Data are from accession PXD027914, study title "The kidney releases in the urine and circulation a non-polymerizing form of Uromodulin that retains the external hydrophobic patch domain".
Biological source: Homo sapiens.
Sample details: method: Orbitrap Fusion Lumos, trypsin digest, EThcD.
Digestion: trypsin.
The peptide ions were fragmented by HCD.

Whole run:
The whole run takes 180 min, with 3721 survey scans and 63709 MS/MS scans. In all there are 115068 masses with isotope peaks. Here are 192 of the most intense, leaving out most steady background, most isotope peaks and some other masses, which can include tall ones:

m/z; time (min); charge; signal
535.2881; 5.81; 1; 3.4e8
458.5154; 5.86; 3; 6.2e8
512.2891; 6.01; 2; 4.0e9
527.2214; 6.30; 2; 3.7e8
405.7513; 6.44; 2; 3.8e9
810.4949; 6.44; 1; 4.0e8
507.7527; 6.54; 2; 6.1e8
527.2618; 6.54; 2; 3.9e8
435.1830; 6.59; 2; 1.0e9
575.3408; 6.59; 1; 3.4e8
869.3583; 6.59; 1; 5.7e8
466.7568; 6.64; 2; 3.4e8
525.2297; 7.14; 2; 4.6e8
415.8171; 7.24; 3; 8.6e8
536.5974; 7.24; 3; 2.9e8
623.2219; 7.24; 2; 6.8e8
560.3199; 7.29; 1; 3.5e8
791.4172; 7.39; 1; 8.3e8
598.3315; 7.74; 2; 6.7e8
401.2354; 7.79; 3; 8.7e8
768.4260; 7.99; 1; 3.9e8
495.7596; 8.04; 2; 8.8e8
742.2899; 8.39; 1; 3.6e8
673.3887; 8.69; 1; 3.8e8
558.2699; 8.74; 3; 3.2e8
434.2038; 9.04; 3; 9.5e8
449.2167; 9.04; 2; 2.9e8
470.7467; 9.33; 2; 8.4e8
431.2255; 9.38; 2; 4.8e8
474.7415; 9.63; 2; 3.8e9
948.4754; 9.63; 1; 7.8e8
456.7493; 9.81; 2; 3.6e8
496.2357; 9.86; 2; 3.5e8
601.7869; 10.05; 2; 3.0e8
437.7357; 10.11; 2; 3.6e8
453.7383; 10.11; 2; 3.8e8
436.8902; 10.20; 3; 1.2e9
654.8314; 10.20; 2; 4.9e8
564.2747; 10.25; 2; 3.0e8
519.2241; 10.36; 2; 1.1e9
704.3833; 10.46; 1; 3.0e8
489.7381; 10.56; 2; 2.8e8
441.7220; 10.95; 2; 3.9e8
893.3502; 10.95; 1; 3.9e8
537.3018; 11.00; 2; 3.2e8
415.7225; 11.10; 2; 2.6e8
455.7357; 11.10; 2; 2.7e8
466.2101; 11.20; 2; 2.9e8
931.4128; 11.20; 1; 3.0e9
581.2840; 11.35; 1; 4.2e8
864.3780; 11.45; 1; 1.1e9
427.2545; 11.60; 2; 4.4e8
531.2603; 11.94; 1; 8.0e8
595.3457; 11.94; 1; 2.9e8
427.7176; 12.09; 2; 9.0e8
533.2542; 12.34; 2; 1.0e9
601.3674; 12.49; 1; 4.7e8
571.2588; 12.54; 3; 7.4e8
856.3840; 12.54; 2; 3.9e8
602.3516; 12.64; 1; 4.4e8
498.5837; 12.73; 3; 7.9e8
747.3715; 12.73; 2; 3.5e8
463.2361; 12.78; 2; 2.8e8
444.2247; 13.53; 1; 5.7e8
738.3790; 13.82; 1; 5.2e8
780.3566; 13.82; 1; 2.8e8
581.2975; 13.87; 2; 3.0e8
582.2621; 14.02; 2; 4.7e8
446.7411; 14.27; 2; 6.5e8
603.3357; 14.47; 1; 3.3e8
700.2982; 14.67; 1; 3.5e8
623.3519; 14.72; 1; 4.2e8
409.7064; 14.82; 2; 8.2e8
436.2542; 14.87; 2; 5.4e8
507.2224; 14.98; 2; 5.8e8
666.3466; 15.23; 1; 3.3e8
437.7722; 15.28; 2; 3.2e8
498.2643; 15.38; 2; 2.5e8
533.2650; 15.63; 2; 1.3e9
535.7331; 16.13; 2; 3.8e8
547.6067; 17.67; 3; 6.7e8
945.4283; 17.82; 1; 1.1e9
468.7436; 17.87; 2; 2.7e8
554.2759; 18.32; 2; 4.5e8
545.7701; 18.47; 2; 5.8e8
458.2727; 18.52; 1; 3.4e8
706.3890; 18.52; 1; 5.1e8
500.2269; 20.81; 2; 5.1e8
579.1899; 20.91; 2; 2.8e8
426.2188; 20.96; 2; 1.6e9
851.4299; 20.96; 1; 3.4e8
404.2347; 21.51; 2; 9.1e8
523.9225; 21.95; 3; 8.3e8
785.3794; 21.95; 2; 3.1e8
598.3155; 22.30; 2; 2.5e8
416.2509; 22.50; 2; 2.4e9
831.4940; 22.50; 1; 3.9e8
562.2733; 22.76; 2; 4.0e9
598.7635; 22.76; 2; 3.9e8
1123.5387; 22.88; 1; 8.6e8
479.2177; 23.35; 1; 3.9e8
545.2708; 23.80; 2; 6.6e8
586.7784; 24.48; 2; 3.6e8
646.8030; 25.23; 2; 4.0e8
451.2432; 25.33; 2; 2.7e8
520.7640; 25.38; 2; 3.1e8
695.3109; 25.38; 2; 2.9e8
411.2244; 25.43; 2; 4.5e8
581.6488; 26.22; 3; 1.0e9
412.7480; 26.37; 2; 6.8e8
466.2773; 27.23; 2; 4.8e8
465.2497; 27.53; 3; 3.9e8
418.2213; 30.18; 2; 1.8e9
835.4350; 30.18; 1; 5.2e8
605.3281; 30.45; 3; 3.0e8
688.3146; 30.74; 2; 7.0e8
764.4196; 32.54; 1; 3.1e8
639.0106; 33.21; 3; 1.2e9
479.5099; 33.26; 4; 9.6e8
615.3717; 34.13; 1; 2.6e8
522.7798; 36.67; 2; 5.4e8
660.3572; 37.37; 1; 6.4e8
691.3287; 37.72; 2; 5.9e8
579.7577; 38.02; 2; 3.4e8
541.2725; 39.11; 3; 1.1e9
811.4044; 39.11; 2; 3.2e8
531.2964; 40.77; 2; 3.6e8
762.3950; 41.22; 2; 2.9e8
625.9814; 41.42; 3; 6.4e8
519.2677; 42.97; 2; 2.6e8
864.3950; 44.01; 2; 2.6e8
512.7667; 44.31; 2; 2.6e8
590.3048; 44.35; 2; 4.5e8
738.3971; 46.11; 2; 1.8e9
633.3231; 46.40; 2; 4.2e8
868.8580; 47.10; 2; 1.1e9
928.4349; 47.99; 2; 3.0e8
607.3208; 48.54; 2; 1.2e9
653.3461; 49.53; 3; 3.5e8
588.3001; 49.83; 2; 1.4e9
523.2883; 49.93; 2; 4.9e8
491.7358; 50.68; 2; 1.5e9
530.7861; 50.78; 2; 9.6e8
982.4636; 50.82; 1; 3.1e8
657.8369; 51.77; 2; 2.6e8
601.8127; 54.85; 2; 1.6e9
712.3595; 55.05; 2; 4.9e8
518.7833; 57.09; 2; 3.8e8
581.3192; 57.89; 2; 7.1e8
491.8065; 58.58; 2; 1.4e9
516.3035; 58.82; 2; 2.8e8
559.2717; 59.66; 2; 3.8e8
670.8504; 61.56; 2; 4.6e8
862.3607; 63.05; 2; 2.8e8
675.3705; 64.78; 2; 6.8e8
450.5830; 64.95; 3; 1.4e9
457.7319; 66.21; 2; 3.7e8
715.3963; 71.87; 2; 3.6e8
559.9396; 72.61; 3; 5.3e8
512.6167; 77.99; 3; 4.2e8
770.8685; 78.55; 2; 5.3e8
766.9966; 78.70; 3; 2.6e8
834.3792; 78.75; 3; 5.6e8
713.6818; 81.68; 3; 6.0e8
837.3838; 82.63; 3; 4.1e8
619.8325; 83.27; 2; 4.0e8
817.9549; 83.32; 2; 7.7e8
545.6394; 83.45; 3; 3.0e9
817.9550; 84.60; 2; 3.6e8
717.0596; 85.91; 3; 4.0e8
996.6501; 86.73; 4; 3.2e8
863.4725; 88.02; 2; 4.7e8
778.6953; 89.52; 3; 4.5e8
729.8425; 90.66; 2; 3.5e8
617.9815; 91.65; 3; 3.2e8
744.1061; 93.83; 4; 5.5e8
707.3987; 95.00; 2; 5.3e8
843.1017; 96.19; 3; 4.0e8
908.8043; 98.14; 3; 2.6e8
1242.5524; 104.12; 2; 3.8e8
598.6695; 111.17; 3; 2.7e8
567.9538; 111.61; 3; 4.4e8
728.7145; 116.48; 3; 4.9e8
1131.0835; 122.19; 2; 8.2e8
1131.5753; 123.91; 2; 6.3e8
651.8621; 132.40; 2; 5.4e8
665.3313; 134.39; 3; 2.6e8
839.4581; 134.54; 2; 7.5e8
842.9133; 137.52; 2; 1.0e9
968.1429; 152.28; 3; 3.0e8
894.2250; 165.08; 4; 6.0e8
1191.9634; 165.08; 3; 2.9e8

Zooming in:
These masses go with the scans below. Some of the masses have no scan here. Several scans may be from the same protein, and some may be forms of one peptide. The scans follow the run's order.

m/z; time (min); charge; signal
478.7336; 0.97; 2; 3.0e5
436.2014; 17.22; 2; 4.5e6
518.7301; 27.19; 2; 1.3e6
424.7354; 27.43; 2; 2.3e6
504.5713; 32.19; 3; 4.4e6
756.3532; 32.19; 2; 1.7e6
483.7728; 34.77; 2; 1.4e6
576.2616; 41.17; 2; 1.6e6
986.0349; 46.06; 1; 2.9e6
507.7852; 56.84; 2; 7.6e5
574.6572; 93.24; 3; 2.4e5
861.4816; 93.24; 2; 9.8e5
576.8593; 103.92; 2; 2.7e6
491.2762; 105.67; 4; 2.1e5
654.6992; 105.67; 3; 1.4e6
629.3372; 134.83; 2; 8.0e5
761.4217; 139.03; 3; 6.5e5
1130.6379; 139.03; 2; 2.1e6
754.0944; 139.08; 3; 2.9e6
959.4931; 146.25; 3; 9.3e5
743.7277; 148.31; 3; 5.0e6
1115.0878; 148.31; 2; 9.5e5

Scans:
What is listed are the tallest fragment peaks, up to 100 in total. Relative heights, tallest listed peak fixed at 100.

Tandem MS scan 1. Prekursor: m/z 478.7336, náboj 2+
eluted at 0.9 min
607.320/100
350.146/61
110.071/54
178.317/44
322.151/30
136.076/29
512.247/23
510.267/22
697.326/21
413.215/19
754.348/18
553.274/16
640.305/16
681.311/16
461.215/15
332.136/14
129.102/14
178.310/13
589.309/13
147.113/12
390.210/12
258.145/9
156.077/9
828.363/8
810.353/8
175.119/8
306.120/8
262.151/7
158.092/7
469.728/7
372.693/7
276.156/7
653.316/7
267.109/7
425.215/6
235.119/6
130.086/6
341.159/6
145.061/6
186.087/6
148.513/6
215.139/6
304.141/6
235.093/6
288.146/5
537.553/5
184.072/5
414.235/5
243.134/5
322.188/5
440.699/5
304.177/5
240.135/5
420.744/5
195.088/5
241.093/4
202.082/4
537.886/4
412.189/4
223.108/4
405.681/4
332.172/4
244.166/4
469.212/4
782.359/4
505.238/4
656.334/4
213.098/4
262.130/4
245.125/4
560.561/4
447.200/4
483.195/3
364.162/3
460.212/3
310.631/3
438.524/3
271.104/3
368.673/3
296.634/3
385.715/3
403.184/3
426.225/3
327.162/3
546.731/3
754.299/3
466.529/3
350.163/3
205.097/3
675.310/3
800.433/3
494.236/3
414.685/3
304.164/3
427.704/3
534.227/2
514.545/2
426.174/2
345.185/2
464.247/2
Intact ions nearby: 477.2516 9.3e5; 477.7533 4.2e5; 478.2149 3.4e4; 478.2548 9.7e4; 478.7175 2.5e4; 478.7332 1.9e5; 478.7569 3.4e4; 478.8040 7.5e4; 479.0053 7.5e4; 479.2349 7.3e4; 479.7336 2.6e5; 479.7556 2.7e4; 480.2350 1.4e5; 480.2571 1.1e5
Peak labels: y5 607.320, b3 350.146, imm(H) 110.071, a3 322.151, y4 510.267, y3 413.215, b6 681.311, int(PPHE) 461.215, b3-H2O 332.136, y1-H2O 129.102, y5-H2O 589.309, y1 147.113, y2-H2O 258.145, b7 810.353, parent-H2O^2 469.728, y6^2 372.693, y2 276.156, a6 653.316, int(HE) 267.109, int(HP) 235.119, y1-NH3 130.086, b6^2 341.159, b7^2 405.681, int(HPP) 332.172, a7 782.359, b4 447.200, int(PHE) 364.162, y5^2 304.164
Proposed peptides:
  [-17.0265]-QTHPPHEK (high, 99%)
From: FRAS1-related extracellular matrix protein 2 (FREM2, Q5SZK8)
Another precursor seems to contribute: HGSGSGHSSSHGQHGSGSSYSYSR (5+, m/z 478.80): y1 175.119, b2 195.088, y2 262.151, y3 425.215, b5 426.174, b6 483.195, y4 512.247, y5 675.310

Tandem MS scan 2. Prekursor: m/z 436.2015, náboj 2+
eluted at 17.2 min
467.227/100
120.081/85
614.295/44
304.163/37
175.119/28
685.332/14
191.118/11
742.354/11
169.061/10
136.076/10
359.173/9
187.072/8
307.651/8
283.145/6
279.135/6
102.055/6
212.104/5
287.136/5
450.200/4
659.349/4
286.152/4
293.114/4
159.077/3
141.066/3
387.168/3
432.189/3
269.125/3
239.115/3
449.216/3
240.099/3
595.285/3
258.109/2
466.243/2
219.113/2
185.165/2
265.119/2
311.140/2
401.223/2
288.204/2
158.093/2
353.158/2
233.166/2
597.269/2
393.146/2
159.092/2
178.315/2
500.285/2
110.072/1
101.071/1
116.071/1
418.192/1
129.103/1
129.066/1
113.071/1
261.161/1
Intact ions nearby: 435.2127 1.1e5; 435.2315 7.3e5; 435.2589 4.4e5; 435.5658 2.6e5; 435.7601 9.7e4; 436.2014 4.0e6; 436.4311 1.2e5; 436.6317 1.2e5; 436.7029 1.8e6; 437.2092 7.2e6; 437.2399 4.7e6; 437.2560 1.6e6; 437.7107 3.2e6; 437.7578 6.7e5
Peak labels: y3 467.227, imm(F) 120.081, y4 614.295, y2 304.163, y1 175.119, y5 685.332, int(AF-CO) 191.118, y6 742.354, b2-H2O 169.061, imm(Y) 136.076, b2 187.072, y4^2 307.651, int(FY-CO) 283.145, a1 102.055, y2-NH3 287.136, y3-NH3 450.200, y2-H2O 286.152, int(YE) 293.114, a2 159.077, b4-H2O 387.168, y3-H2O 449.216, b3-H2O 240.099, b3 258.109, int(AF) 219.113, int(YE-CO) 265.119, int(FY) 311.140, y1-NH3 158.093, y4-NH3 597.269, int(GA-CO) 101.071, int(GA) 129.066
Proposed peptides:
  EGAFYER (high, 99%)
From: FRAS1-related extracellular matrix protein 2 (FREM2, Q5SZK8)

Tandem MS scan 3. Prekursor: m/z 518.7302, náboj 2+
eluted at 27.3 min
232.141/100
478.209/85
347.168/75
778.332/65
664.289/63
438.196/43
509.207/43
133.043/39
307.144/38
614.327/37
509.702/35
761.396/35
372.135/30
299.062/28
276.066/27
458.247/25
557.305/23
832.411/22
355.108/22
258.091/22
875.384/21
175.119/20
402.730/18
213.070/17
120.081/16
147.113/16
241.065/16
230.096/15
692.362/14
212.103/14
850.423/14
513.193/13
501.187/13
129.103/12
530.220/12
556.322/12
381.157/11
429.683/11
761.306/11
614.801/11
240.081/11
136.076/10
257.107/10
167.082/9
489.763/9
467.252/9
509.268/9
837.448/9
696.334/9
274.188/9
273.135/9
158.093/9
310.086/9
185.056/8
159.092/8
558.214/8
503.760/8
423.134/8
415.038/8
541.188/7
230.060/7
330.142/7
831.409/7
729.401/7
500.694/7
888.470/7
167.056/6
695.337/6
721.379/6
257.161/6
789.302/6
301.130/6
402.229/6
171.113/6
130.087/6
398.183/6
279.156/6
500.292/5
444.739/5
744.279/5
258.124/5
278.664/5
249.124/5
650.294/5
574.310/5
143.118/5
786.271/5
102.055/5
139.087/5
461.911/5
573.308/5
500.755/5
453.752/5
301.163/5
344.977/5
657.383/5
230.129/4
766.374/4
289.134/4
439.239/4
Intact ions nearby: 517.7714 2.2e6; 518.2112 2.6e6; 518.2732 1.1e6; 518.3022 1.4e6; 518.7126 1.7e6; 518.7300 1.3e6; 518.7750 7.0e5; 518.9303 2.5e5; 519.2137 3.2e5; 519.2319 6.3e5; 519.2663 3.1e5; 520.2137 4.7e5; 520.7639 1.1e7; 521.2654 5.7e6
Peak labels: a1 133.043, y6 614.327, y7 761.396, b2 276.066, y5 557.305, y1 175.119, imm(F) 120.081, y2 274.188, y1-NH3 158.093, b3 423.134, y2-NH3 257.161, y5^2 279.156, imm(E) 102.055
Proposed peptides:
  C[+57.0215]DFGPGEVR (medium, 65%)
From: FRAS1-related extracellular matrix protein 2 (FREM2, Q5SZK8), if the peptide is right

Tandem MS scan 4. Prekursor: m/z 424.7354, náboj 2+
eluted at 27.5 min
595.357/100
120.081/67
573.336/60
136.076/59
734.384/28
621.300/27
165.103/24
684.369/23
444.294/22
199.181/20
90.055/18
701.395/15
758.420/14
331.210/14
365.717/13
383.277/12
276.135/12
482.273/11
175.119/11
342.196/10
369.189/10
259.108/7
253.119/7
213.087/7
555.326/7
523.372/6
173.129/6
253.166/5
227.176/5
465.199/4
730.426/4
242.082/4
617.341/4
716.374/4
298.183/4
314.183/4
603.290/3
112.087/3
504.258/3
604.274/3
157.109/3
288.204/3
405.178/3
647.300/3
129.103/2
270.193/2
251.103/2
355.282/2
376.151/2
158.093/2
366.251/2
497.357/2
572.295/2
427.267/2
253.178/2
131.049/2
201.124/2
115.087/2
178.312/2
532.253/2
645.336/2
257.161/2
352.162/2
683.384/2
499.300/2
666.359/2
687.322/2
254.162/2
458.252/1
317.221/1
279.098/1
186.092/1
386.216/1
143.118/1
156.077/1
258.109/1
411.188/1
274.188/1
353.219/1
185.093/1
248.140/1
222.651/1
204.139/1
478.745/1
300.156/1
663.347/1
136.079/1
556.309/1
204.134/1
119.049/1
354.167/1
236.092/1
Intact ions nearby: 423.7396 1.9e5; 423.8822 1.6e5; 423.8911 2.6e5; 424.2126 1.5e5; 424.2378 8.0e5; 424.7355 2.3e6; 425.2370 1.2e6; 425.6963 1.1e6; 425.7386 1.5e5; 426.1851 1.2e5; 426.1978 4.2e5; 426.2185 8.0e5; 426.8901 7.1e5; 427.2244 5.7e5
Peak labels: imm(F) 120.081, y5 573.336, y6-NH3 684.369, y4 444.294, y6 701.395, y3 331.210, b2 276.135, y1 175.119, y6-H2O^2 342.196, b2-NH3 259.108, y5-H2O 555.326, y3-NH3 314.183, imm(R-NH3) 112.087, y1-H2O 157.109, b3 405.178, y1-NH3 158.093, y4-NH3 427.267, y2-NH3 257.161, y6-H2O 683.384, y2 274.188, a2 248.140, y4^2 222.651, int(ELG) 300.156, y5-NH3 556.309
Proposed peptides:
  FQELGVR (high, 99%)
From: FRAS1-related extracellular matrix protein 2 (FREM2, Q5SZK8)

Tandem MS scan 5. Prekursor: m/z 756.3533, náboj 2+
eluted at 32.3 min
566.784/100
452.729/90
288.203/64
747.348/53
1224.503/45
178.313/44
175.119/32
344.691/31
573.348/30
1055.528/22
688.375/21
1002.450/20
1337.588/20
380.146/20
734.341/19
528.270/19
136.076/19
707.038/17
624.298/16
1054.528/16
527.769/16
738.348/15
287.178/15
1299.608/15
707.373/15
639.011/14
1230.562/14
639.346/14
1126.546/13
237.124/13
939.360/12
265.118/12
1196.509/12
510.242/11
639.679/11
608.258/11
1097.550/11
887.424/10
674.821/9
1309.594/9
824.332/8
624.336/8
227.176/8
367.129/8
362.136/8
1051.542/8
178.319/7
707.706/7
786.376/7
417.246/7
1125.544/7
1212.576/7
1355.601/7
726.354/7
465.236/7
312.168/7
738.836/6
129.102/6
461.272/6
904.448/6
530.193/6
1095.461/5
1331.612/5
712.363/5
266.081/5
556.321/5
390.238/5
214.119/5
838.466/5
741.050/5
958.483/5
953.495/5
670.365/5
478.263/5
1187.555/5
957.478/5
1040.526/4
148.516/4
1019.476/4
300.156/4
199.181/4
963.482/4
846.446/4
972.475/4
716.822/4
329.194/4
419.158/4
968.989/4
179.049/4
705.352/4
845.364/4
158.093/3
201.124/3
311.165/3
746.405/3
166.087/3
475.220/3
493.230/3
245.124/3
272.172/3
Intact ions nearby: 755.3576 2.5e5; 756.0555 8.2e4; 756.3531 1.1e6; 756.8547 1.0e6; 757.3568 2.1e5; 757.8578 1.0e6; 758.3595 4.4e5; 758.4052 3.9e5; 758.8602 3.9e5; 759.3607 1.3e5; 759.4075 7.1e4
Peak labels: y9^2 566.784, y7^2 452.729, y2 288.203, parent-H2O^2 747.348, b10 1224.503, y1 175.119, y4 573.348, y5 688.375, y8-NH3 1002.450, b11 1337.588, b3 380.146, imm(Y) 136.076, y10^2 624.298, y10-NH3 1230.562, a2 237.124, b8 939.360, b2 265.118, a10 1196.509, y8^2 510.242, b5 608.258, y7-NH3 887.424, y11^2 674.821, a11 1309.594, b7 824.332, b3-H2O 362.136, y6-NH3 786.376, y3 417.246, a4 465.236, y7 904.448, b9 1095.461, y11-NH3 1331.612, y4-NH3 556.321, y5-H2O 670.365, y8 1019.476, y1-NH3 158.093, b4-H2O 475.220, b4 493.230
Proposed peptides:
  YTDLDTDDRELR (high, 99%)
From: FRAS1-related extracellular matrix protein 2 (FREM2, Q5SZK8)

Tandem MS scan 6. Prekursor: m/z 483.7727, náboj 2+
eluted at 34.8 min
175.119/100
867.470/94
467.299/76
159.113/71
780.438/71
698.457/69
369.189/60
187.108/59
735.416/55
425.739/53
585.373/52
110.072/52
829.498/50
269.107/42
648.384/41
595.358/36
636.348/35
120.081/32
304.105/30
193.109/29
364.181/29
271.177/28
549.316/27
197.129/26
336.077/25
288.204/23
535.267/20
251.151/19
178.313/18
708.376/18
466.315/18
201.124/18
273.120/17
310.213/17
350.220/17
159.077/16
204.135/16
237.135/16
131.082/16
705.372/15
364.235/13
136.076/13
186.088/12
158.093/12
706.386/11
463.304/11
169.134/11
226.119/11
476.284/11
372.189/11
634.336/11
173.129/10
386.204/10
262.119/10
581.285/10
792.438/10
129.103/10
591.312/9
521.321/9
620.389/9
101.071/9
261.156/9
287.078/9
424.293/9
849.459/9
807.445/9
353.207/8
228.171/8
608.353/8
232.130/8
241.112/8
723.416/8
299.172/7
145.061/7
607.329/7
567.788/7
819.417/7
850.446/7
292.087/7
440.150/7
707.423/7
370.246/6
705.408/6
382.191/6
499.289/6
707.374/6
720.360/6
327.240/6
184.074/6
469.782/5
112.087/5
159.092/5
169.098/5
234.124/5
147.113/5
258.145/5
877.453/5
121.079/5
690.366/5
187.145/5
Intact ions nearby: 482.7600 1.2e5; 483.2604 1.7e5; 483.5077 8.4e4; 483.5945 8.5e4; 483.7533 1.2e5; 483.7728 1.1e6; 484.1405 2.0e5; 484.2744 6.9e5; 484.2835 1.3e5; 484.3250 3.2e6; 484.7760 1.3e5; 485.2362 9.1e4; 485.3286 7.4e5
Peak labels: y9 867.470, a2 159.113, y8 780.438, y4 369.189, b2 187.108, b7 735.416, imm(H) 110.072, y6 595.358, int(SGQ) 273.120, int(LHV) 350.220, int(ILH) 364.235, y7-NH3 706.386, int(ILHV) 463.304, b3-H2O 226.119, b4 372.189, int(SGQI) 386.204, imm(Q) 101.071, y9-H2O 849.459, y3 232.130, y7 723.416, int(GQI) 299.172, y9-NH3 850.446, a7 707.423, b2-H2O 169.098
Proposed peptides:
  VSGQILHVGG (high, 99%)
From: FRAS1-related extracellular matrix protein 2 (FREM2, Q5SZK8)

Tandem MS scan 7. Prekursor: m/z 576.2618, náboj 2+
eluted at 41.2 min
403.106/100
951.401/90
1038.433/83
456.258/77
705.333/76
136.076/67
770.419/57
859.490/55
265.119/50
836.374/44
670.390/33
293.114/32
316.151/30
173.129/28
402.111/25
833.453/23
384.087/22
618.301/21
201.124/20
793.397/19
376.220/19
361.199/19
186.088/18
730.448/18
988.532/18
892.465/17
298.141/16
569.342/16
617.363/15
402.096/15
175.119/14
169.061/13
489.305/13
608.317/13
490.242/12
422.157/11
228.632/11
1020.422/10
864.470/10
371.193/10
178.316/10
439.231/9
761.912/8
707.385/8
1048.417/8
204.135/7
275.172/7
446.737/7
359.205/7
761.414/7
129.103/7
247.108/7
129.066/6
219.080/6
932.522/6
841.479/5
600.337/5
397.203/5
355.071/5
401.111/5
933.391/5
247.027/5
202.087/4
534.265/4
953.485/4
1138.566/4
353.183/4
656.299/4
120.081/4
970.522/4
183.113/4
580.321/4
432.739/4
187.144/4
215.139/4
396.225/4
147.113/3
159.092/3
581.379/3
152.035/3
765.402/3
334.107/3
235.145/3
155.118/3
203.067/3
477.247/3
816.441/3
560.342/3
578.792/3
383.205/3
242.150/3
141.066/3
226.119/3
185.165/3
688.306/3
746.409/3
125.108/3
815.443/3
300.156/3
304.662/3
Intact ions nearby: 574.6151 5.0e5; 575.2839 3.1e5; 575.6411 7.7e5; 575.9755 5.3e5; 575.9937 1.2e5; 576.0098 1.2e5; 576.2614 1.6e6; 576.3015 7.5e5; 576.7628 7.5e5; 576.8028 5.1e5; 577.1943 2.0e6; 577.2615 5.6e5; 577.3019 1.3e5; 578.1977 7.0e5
Peak labels: y7 951.401, y8 1038.433, y5 705.333, y6 836.374, b3 316.151, a2 173.129, y4 618.301, b2 201.124, y2 361.199, b3-H2O 298.141, y1 175.119, y3 490.242, y8-H2O 1020.422, y7-H2O 933.391, b2-H2O 183.113, imm(W) 159.092, int(SDM) 334.107, y5-NH3 688.306
Proposed peptides:
  LSDMSQEWR (high, 99%)
From: FRAS1-related extracellular matrix protein 2 (FREM2, Q5SZK8)

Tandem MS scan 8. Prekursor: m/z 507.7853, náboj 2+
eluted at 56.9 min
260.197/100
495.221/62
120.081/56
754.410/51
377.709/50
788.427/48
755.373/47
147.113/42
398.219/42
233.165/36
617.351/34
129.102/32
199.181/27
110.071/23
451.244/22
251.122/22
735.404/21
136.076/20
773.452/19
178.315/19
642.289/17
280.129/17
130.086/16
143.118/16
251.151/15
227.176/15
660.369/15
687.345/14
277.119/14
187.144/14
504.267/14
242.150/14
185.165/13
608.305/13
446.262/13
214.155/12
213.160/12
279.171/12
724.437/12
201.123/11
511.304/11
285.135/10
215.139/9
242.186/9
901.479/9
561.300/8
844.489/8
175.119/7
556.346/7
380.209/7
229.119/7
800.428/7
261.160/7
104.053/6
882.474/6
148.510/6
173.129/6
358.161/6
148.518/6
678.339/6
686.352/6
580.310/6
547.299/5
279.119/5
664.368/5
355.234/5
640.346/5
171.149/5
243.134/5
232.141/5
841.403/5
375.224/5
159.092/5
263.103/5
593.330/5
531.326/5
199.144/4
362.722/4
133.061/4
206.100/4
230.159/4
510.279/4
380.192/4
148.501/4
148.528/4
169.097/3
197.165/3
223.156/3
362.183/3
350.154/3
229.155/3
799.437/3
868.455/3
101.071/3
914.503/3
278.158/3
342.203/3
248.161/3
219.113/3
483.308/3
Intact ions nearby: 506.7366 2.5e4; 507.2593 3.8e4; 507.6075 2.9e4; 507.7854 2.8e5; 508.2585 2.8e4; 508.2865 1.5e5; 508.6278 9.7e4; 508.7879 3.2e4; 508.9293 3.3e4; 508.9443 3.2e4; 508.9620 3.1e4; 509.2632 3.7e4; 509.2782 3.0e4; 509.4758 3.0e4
Peak labels: y2 260.197, int(HLED) 495.221, imm(F) 120.081, y6 754.410, y6^2 377.709, b6 755.373, y1 147.113, b3 398.219, a2 233.165, y5 617.351, y1-H2O 129.102, imm(H) 110.071, y7^2 451.244, y1-NH3 130.086, int(HL) 251.151, y4 504.267, int(DI-CO) 201.123, b4 511.304, int(FH) 285.135, int(LE-CO) 215.139, y2-H2O 242.186, y7 901.479, b3-H2O 380.209, int(DI) 229.119, b2 261.160, int(LED) 358.161, b5 640.346, int(LE) 243.134, y3 375.224, int(HLE) 380.192, int(HL-CO) 223.156, int(HLE-H2O) 362.183, b7 868.455, a4 483.308
Proposed peptides:
  LFHLEDIK (high, 99%)
From: FRAS1-related extracellular matrix protein 2 (FREM2, Q5SZK8)

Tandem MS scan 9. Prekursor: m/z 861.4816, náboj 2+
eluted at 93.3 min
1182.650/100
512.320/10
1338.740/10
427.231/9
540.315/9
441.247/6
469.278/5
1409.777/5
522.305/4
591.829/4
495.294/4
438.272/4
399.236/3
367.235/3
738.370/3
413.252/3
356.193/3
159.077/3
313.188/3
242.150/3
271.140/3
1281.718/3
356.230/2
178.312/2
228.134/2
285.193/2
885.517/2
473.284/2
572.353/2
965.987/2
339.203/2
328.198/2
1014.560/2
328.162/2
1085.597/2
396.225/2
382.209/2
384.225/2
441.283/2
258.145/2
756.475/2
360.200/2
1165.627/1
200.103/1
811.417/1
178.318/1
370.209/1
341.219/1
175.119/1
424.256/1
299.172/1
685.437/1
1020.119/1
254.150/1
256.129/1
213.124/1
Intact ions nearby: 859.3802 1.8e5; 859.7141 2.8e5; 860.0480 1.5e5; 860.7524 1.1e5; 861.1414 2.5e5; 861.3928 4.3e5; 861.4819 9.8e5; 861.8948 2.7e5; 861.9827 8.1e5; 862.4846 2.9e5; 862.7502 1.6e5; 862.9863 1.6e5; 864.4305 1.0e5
Peak labels: y11 1182.650, a7 512.320, y13 1338.740, b7 540.315, b6 441.247, y14 1409.777, b7-H2O 522.305, y11^2 591.829, a6 413.252, b4 313.188, b3 242.150, int(AGAA) 271.140, y12 1281.718, a5 356.230, int(AGV) 228.134, a4 285.193, y8 885.517, y4 473.284, y5 572.353, y9 1014.560, y10 1085.597, b5 384.225, y7 756.475, y3 360.200, y11-NH3 1165.627, int(AGA) 200.103, y1 175.119, int(LAN) 299.172, y6 685.437, int(GVP) 254.150
Proposed peptides:
  LAGAAGVPAEEAIVLANR (high, 99%)
From: FRAS1-related extracellular matrix protein 2 (FREM2, Q5SZK8)

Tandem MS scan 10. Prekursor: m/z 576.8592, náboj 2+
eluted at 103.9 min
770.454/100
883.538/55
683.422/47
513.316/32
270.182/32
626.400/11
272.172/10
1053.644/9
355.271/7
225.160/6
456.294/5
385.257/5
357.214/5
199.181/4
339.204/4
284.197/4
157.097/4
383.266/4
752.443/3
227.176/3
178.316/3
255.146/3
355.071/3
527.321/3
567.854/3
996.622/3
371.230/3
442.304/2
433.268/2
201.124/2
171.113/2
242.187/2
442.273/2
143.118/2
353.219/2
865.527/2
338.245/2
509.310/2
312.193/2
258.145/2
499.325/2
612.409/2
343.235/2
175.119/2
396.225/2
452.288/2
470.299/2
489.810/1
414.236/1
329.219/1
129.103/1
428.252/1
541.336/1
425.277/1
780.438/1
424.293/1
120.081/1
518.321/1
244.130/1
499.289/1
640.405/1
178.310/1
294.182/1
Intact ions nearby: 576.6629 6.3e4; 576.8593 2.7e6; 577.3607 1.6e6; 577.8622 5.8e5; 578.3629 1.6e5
Peak labels: y8 770.454, y9 883.538, y7 683.422, y5 513.316, b3 270.182, y6 626.400, y2 272.172, y11 1053.644, a4 355.271, y4 456.294, y3 385.257, int(IL-CO) 199.181, int(GALP) 339.204, int(GIL) 284.197, b2 157.097, b4 383.266, y8-H2O 752.443, int(IL) 227.176, y2-NH3 255.146, b6 527.321, parent-H2O^2 567.854, y10 996.622, int(GILS) 371.230, a5 442.304, y9-H2O^2 433.268, int(LS) 201.124, int(GI) 171.113, a3 242.187, y9^2 442.273, int(GI-CO) 143.118, y9-H2O 865.527, b6-H2O 509.310, int(LSG) 258.145, a6 499.325, a7 612.409, y1 175.119, b5-H2O 452.288, b5 470.299, y10-H2O^2 489.810, a2 129.103, y11-H2O^2 518.321, b7 640.405
Proposed peptides:
  VGILSGLGALPR (high, 99%)
From: FRAS1-related extracellular matrix protein 2 (FREM2, Q5SZK8)

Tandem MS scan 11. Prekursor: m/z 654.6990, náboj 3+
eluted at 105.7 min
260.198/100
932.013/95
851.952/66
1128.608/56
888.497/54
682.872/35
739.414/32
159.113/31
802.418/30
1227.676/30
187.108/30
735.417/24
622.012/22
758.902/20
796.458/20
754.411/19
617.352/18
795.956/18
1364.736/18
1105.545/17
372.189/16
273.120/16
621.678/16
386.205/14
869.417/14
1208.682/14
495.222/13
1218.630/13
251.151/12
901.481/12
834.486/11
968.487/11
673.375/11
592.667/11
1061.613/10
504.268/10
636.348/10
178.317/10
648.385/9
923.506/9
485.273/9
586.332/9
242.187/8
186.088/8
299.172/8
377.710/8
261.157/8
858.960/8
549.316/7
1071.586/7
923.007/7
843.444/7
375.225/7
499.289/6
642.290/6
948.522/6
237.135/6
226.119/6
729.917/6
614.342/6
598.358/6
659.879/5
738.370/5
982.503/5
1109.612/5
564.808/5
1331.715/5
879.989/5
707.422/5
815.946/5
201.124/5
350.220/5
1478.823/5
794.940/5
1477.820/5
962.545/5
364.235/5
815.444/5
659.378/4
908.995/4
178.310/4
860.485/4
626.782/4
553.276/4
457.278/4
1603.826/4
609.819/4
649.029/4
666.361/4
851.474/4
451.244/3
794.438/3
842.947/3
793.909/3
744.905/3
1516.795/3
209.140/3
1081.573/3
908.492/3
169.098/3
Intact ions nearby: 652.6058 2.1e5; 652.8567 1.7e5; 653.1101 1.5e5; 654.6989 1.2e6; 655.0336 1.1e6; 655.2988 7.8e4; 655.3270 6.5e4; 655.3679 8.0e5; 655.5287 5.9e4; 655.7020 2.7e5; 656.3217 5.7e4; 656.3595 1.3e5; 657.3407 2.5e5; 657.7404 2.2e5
Against scan 8, this peptide measures about 947.52 Da heavier. Recurring here: scan 8's y2, y3, y4, y5, y6, y6^2, y7 and y7^2. Moved by the same mass: that scan's b2 to 1208.682 (b12 here).
Peak labels: y2 260.198, y17^2 932.013, b16^2 851.952, y10 1128.608, y16^2 888.497, y12^2 682.872, y13^2 739.414, a2 159.113, y11 1227.676, b2 187.108, b7 735.417, y17^3 isotope 622.012, y14^2 isotope 796.458, y6 754.411, y5 617.352, y14^2 795.956, y12 1364.736, b4 372.189, int(SGQ) 273.120, y17^3 621.678, int(SGQI) 386.205, b12 1208.682, int(HLED) 495.222, int(LH) 251.151, y7 901.481, b8 834.486, b13^2 673.375, y16^3 592.667, b11 1061.613, y4 504.268, y17-NH3^2 923.506, b5 485.273, y2-H2O 242.187, int(GQ) 186.088, int(GQI) 299.172, y6^2 377.710, y9 1071.586, y17-H2O^2 923.007, b16-NH3^2 843.444, y3 375.225, b10 948.522, int(HV) 237.135, b3-H2O 226.119, b14^2 729.917, y11^2 614.342, b6 598.358, y10^2 564.808, y16-NH3^2 879.989, a7 707.422, int(LHV) 350.220, y13 isotope 1478.823, b15^2 isotope 794.940, y13 1477.820, int(ILH) 364.235, b17^2 isotope 908.995, a5 457.278, parent-NH3^3 649.029, y15-NH3^2 851.474, y7^2 451.244, b15^2 794.438, b16-H2O^2 842.947, int(HV-CO) 209.140, b17^2 908.492, b2-H2O 169.098
Proposed peptides:
  VSGQILHVGGLFHLEDIK (high, 99%)
From: FRAS1-related extracellular matrix protein 2 (FREM2, Q5SZK8)

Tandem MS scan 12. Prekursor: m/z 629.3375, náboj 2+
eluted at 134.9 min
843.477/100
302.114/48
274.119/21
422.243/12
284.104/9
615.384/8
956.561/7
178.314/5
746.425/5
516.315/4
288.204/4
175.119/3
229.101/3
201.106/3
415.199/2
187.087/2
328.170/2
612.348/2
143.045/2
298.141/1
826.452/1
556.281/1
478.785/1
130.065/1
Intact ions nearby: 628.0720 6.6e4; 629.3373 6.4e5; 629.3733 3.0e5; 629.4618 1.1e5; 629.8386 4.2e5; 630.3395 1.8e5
Peak labels: y7 843.477, b2 302.114, a2 274.119, y7^2 422.243, b2-H2O 284.104, y5 615.384, y8 956.561, y6 746.425, y4 516.315, y2 288.204, y1 175.119, int(PM) 229.101, int(PM-CO) 201.106, b3 415.199, int(PMV) 328.170, y7-NH3 826.452, int(PMVVE) 556.281, y8^2 478.785
Proposed peptides:
  DWIPMVVELR (high, 99%)
From: FRAS1-related extracellular matrix protein 2 (FREM2, Q5SZK8)

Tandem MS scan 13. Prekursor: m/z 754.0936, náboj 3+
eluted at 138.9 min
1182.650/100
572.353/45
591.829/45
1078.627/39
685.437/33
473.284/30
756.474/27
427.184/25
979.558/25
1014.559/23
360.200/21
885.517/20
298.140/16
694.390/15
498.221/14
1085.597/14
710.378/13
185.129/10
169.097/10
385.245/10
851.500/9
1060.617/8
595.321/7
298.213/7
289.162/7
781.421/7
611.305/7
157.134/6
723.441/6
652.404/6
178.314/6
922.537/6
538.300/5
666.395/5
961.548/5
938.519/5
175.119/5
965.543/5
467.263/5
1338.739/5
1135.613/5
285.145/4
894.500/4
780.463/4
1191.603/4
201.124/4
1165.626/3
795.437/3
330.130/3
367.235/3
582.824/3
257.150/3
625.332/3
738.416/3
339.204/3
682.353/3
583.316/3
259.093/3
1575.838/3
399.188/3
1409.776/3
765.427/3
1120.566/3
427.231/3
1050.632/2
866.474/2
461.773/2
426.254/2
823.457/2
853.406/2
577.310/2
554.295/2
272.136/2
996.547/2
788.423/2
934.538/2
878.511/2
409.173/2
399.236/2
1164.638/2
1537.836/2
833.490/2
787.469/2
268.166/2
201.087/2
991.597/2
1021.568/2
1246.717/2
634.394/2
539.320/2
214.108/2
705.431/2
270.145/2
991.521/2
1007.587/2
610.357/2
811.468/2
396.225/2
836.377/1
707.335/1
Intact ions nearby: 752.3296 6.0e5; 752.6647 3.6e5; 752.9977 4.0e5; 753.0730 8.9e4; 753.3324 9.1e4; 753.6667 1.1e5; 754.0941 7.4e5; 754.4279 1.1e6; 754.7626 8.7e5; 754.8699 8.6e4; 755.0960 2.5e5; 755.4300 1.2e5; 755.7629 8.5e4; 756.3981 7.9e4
Compared with scan 9, this peptide measures about 538.31 Da heavier. Shared peaks include scan 9's y7, y8, y9, y10, y11, y11^2, y13 and y14. Shifted by that mass: that scan's b3 to 780.463 (b9 here), b4 to 851.500 (b10 here), b5 to 922.537 (b11 here), b6 to 979.558 (b12 here), b7 to 1078.627 (b13 here).
Peak labels: y11 1182.650, y5 572.353, y11^2 591.829, b13 1078.627, y6 685.437, y4 473.284, y7 756.474, int(PAEE) 427.184, b12 979.558, y9 1014.559, y3 360.200, y8 885.517, int(PAE) 298.140, int(PAEEA) 498.221, y10 1085.597, b2 185.129, int(PA) 169.097, b4 385.245, b10 851.500, b13-H2O 1060.617, b3 298.213, y2 289.162, int(PAEEAI) 611.305, a2 157.134, b8 723.441, b7 652.404, b11 922.537, b12-H2O 961.548, y20^2 938.519, y1 175.119, int(PGLAGA) 467.263, y13 1338.739, b9 780.463, int(LS) 201.124, y11-NH3 1165.626, int(AEE) 330.130, b4-H2O 367.235, y11-H2O^2 582.824, int(PGLA) 339.204, y11-NH3^2 583.316, int(EE) 259.093, b18 1575.838, y14 1409.776, a13 1050.632, y2-NH3 272.136, y9-H2O 996.547, y11-H2O 1164.638, y16 1537.836, b10-H2O 833.490, int(PGL) 268.166, int(AE) 201.087, b15 1246.717, b7-H2O 634.394, b6 539.320, b8-H2O 705.431, int(PGLAG) 396.225
Proposed peptides:
  ALLSPGLAGAAGVPAEEAIVLANR (high, 99%)
From: FRAS1-related extracellular matrix protein 2 (FREM2, Q5SZK8)

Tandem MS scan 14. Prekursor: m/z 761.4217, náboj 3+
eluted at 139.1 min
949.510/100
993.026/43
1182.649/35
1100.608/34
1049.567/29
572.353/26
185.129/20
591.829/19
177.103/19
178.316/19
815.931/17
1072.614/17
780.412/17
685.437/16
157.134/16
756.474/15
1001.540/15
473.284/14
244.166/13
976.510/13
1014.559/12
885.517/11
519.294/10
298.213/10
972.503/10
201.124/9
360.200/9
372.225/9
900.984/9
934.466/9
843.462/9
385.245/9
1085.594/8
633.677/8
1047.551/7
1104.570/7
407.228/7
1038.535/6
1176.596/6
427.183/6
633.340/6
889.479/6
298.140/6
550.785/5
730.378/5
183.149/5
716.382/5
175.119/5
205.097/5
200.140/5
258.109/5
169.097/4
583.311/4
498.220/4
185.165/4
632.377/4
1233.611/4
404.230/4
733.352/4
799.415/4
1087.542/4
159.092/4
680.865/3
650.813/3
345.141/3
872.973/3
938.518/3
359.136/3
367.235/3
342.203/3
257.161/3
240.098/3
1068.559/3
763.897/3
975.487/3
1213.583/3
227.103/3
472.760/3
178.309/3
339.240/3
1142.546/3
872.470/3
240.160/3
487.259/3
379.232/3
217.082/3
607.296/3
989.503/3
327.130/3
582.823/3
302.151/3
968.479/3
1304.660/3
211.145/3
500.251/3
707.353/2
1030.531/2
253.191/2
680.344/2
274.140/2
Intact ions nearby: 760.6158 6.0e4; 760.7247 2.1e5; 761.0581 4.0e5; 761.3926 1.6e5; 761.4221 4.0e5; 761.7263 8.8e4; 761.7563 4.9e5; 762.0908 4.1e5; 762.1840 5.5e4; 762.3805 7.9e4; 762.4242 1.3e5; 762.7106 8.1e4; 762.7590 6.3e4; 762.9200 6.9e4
Peak labels: no ion series assigned
Proposed peptides: unidentified

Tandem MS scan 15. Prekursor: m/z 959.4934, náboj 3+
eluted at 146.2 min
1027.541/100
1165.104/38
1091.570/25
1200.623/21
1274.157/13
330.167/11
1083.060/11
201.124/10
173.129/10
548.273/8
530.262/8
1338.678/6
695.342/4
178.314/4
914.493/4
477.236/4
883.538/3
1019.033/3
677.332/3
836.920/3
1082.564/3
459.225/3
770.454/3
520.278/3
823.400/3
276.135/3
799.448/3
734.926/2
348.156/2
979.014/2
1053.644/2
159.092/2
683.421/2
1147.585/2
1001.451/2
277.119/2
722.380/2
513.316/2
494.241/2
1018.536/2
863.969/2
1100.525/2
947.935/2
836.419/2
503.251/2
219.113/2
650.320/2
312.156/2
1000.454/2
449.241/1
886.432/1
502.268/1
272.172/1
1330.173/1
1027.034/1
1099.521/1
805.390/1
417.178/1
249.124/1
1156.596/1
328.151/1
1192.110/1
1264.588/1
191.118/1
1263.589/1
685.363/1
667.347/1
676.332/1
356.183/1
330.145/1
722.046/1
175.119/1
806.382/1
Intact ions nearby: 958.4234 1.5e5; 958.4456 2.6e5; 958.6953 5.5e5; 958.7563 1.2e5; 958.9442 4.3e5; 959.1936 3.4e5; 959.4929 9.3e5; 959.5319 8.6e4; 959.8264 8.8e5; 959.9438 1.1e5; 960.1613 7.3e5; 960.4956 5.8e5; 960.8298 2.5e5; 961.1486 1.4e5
Compared with scan 10, the neutral mass is about 1723.75 Da heavier. Shared peaks include scan 10's y1, y2, y5, y7, y8, y9 and y11.
Peak labels: y19^2 1027.541, y21^2 1165.104, y20^2 1091.570, y22^2 1200.623, y23^2 1274.157, b3 330.167, y20-NH3^2 1083.060, b2 201.124, a2 173.129, b5 548.273, b5-H2O 530.262, y24^2 1338.678, b6 695.342, y17^2 914.493, b4 477.236, y9 883.538, y19-NH3^2 1019.033, b6-H2O 677.332, y20-H2O^2 1082.564, b4-H2O 459.225, y8 770.454, a5 520.278, b7 823.400, int(FQ) 276.135, y15^2 799.448, y14^2 734.926, int(EFA) 348.156, y18^2 979.014, y11 1053.644, y7 683.421, int(EF) 277.119, y5 513.316, int(FAFQ) 494.241, y19-H2O^2 1018.536, y16^2 863.969, int(FA) 219.113, b3-H2O 312.156, a4 449.241, y2 272.172, y24-NH3^2 1330.173, b7-H2O 805.390, int(EF-CO) 249.124, y21-NH3^2 1156.596, int(PET) 328.151, y22-NH3^2 1192.110, int(FA-CO) 191.118, a6 667.347, int(EFA-H2O) 330.145, y1 175.119, b7-NH3 806.382
Proposed peptides:
  SLEFAFQPETEEC[+57.0215]RVGILSGLGALPR (high, 99%)
From: FRAS1-related extracellular matrix protein 2 (FREM2, Q5SZK8)

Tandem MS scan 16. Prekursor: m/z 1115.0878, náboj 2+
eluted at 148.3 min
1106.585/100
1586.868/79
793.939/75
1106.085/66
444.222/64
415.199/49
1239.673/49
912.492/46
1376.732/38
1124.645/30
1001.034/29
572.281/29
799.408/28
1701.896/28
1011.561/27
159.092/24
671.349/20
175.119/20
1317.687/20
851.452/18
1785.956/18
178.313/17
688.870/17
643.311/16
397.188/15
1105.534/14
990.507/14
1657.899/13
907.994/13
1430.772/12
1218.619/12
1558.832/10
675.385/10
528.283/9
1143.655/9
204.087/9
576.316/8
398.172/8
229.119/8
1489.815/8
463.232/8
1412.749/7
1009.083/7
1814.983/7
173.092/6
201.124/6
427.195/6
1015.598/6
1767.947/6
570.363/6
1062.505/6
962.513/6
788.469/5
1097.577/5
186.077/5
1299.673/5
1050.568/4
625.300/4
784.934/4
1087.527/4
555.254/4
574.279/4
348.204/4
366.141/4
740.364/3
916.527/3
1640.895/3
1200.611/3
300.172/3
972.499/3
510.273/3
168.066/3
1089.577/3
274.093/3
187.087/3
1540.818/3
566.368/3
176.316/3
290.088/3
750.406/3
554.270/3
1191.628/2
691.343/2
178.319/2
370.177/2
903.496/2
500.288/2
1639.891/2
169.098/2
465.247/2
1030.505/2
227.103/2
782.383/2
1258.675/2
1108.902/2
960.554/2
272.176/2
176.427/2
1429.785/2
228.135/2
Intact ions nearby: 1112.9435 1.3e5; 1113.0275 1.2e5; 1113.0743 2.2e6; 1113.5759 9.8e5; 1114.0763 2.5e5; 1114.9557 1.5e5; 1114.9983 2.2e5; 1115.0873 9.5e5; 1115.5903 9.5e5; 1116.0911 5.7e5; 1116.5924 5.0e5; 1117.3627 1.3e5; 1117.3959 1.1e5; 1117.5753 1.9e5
Peak labels: parent-NH3^2 1106.585, y14 1586.868, y14^2 793.939, parent-H2O^2 1106.085, y4 444.222, b3 415.199, y11 1239.673, y8 912.492, y12 1376.732, y10 1124.645, y17^2 1001.034, y5 572.281, y7 799.408, y15 1701.896, y9 1011.561, imm(W) 159.092, y6 671.349, y1 175.119, b11 1317.687, y15^2 851.452, b15 1785.956, y12^2 688.870, b5 643.311, b3-H2O 397.188, b9 1105.534, b8 990.507, b14 1657.899, y16^2 907.994, b12 1430.772, b10 1218.619, b13 1558.832, int(PLHDLV) 675.385, b4 528.283, int(PLHDL) 576.316, b2 229.119, y13 1489.815, int(DPLH) 463.232, b12-H2O 1412.749, y16 1814.983, a2 201.124, y4-NH3 427.195, b15-H2O 1767.947, a8 962.513, b11-H2O 1299.673, y18^2 1050.568, b5-H2O 625.300, y14-H2O^2 784.934, b9-H2O 1087.527, y5-NH3 555.254, int(PLH) 348.204, b6 740.364, b14-H2O isotope 1640.895, b10-H2O 1200.611, int(WL) 300.172, b8-H2O 972.499, b4-H2O 510.273, b13-H2O 1540.818, y5-H2O 554.270, a4 500.288, b14-H2O 1639.891, int(HDLV) 465.247, y7-NH3 782.383, int(WL-CO) 272.176, int(QV) 228.135
Proposed peptides:
  EVWLDPLHDLVLQVQPGDR (high, 99%)
From: FRAS1-related extracellular matrix protein 2 (FREM2, Q5SZK8)

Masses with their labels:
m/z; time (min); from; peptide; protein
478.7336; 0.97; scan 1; [-17.0265]-QTHPPHEK; FREM2
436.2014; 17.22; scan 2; EGAFYER; FREM2
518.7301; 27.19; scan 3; C[+57.0215]DFGPGEVR (uncertain); FREM2, if the peptide is right
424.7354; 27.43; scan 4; FQELGVR; FREM2
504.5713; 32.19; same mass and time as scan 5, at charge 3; YTDLDTDDRELR; FREM2
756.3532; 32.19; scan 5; YTDLDTDDRELR; FREM2
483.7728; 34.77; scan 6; VSGQILHVGG; FREM2
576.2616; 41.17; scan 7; LSDMSQEWR; FREM2
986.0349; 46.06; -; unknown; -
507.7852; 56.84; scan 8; LFHLEDIK; FREM2
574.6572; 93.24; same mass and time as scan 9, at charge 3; LAGAAGVPAEEAIVLANR; FREM2
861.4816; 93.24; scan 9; LAGAAGVPAEEAIVLANR; FREM2
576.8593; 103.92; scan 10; VGILSGLGALPR; FREM2
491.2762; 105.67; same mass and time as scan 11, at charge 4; VSGQILHVGGLFHLEDIK; FREM2
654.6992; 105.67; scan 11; VSGQILHVGGLFHLEDIK; FREM2
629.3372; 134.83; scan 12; DWIPMVVELR; FREM2
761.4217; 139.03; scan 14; unknown; -
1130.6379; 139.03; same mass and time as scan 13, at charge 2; ALLSPGLAGAAGVPAEEAIVLANR; FREM2
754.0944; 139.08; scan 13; ALLSPGLAGAAGVPAEEAIVLANR; FREM2
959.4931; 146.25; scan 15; SLEFAFQPETEEC[+57.0215]RVGILSGLGALPR; FREM2
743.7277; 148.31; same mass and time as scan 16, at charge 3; EVWLDPLHDLVLQVQPGDR; FREM2
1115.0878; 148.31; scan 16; EVWLDPLHDLVLQVQPGDR; FREM2

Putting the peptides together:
- Scans 1, 2, 4, 5, 6, 7, 8, 9, 10, 11, 12, 13, 15 and 16: 14 peptides of FRAS1-related extracellular matrix protein 2 (FREM2, Q5SZK8). These scans cover residues 54-77, 86-104, 204-229, 259-265, 278-287, 614-621, 632-638, 728-739, 879-896 and 1036-1044 of its 3169 residues. Scan 3 may belong here too.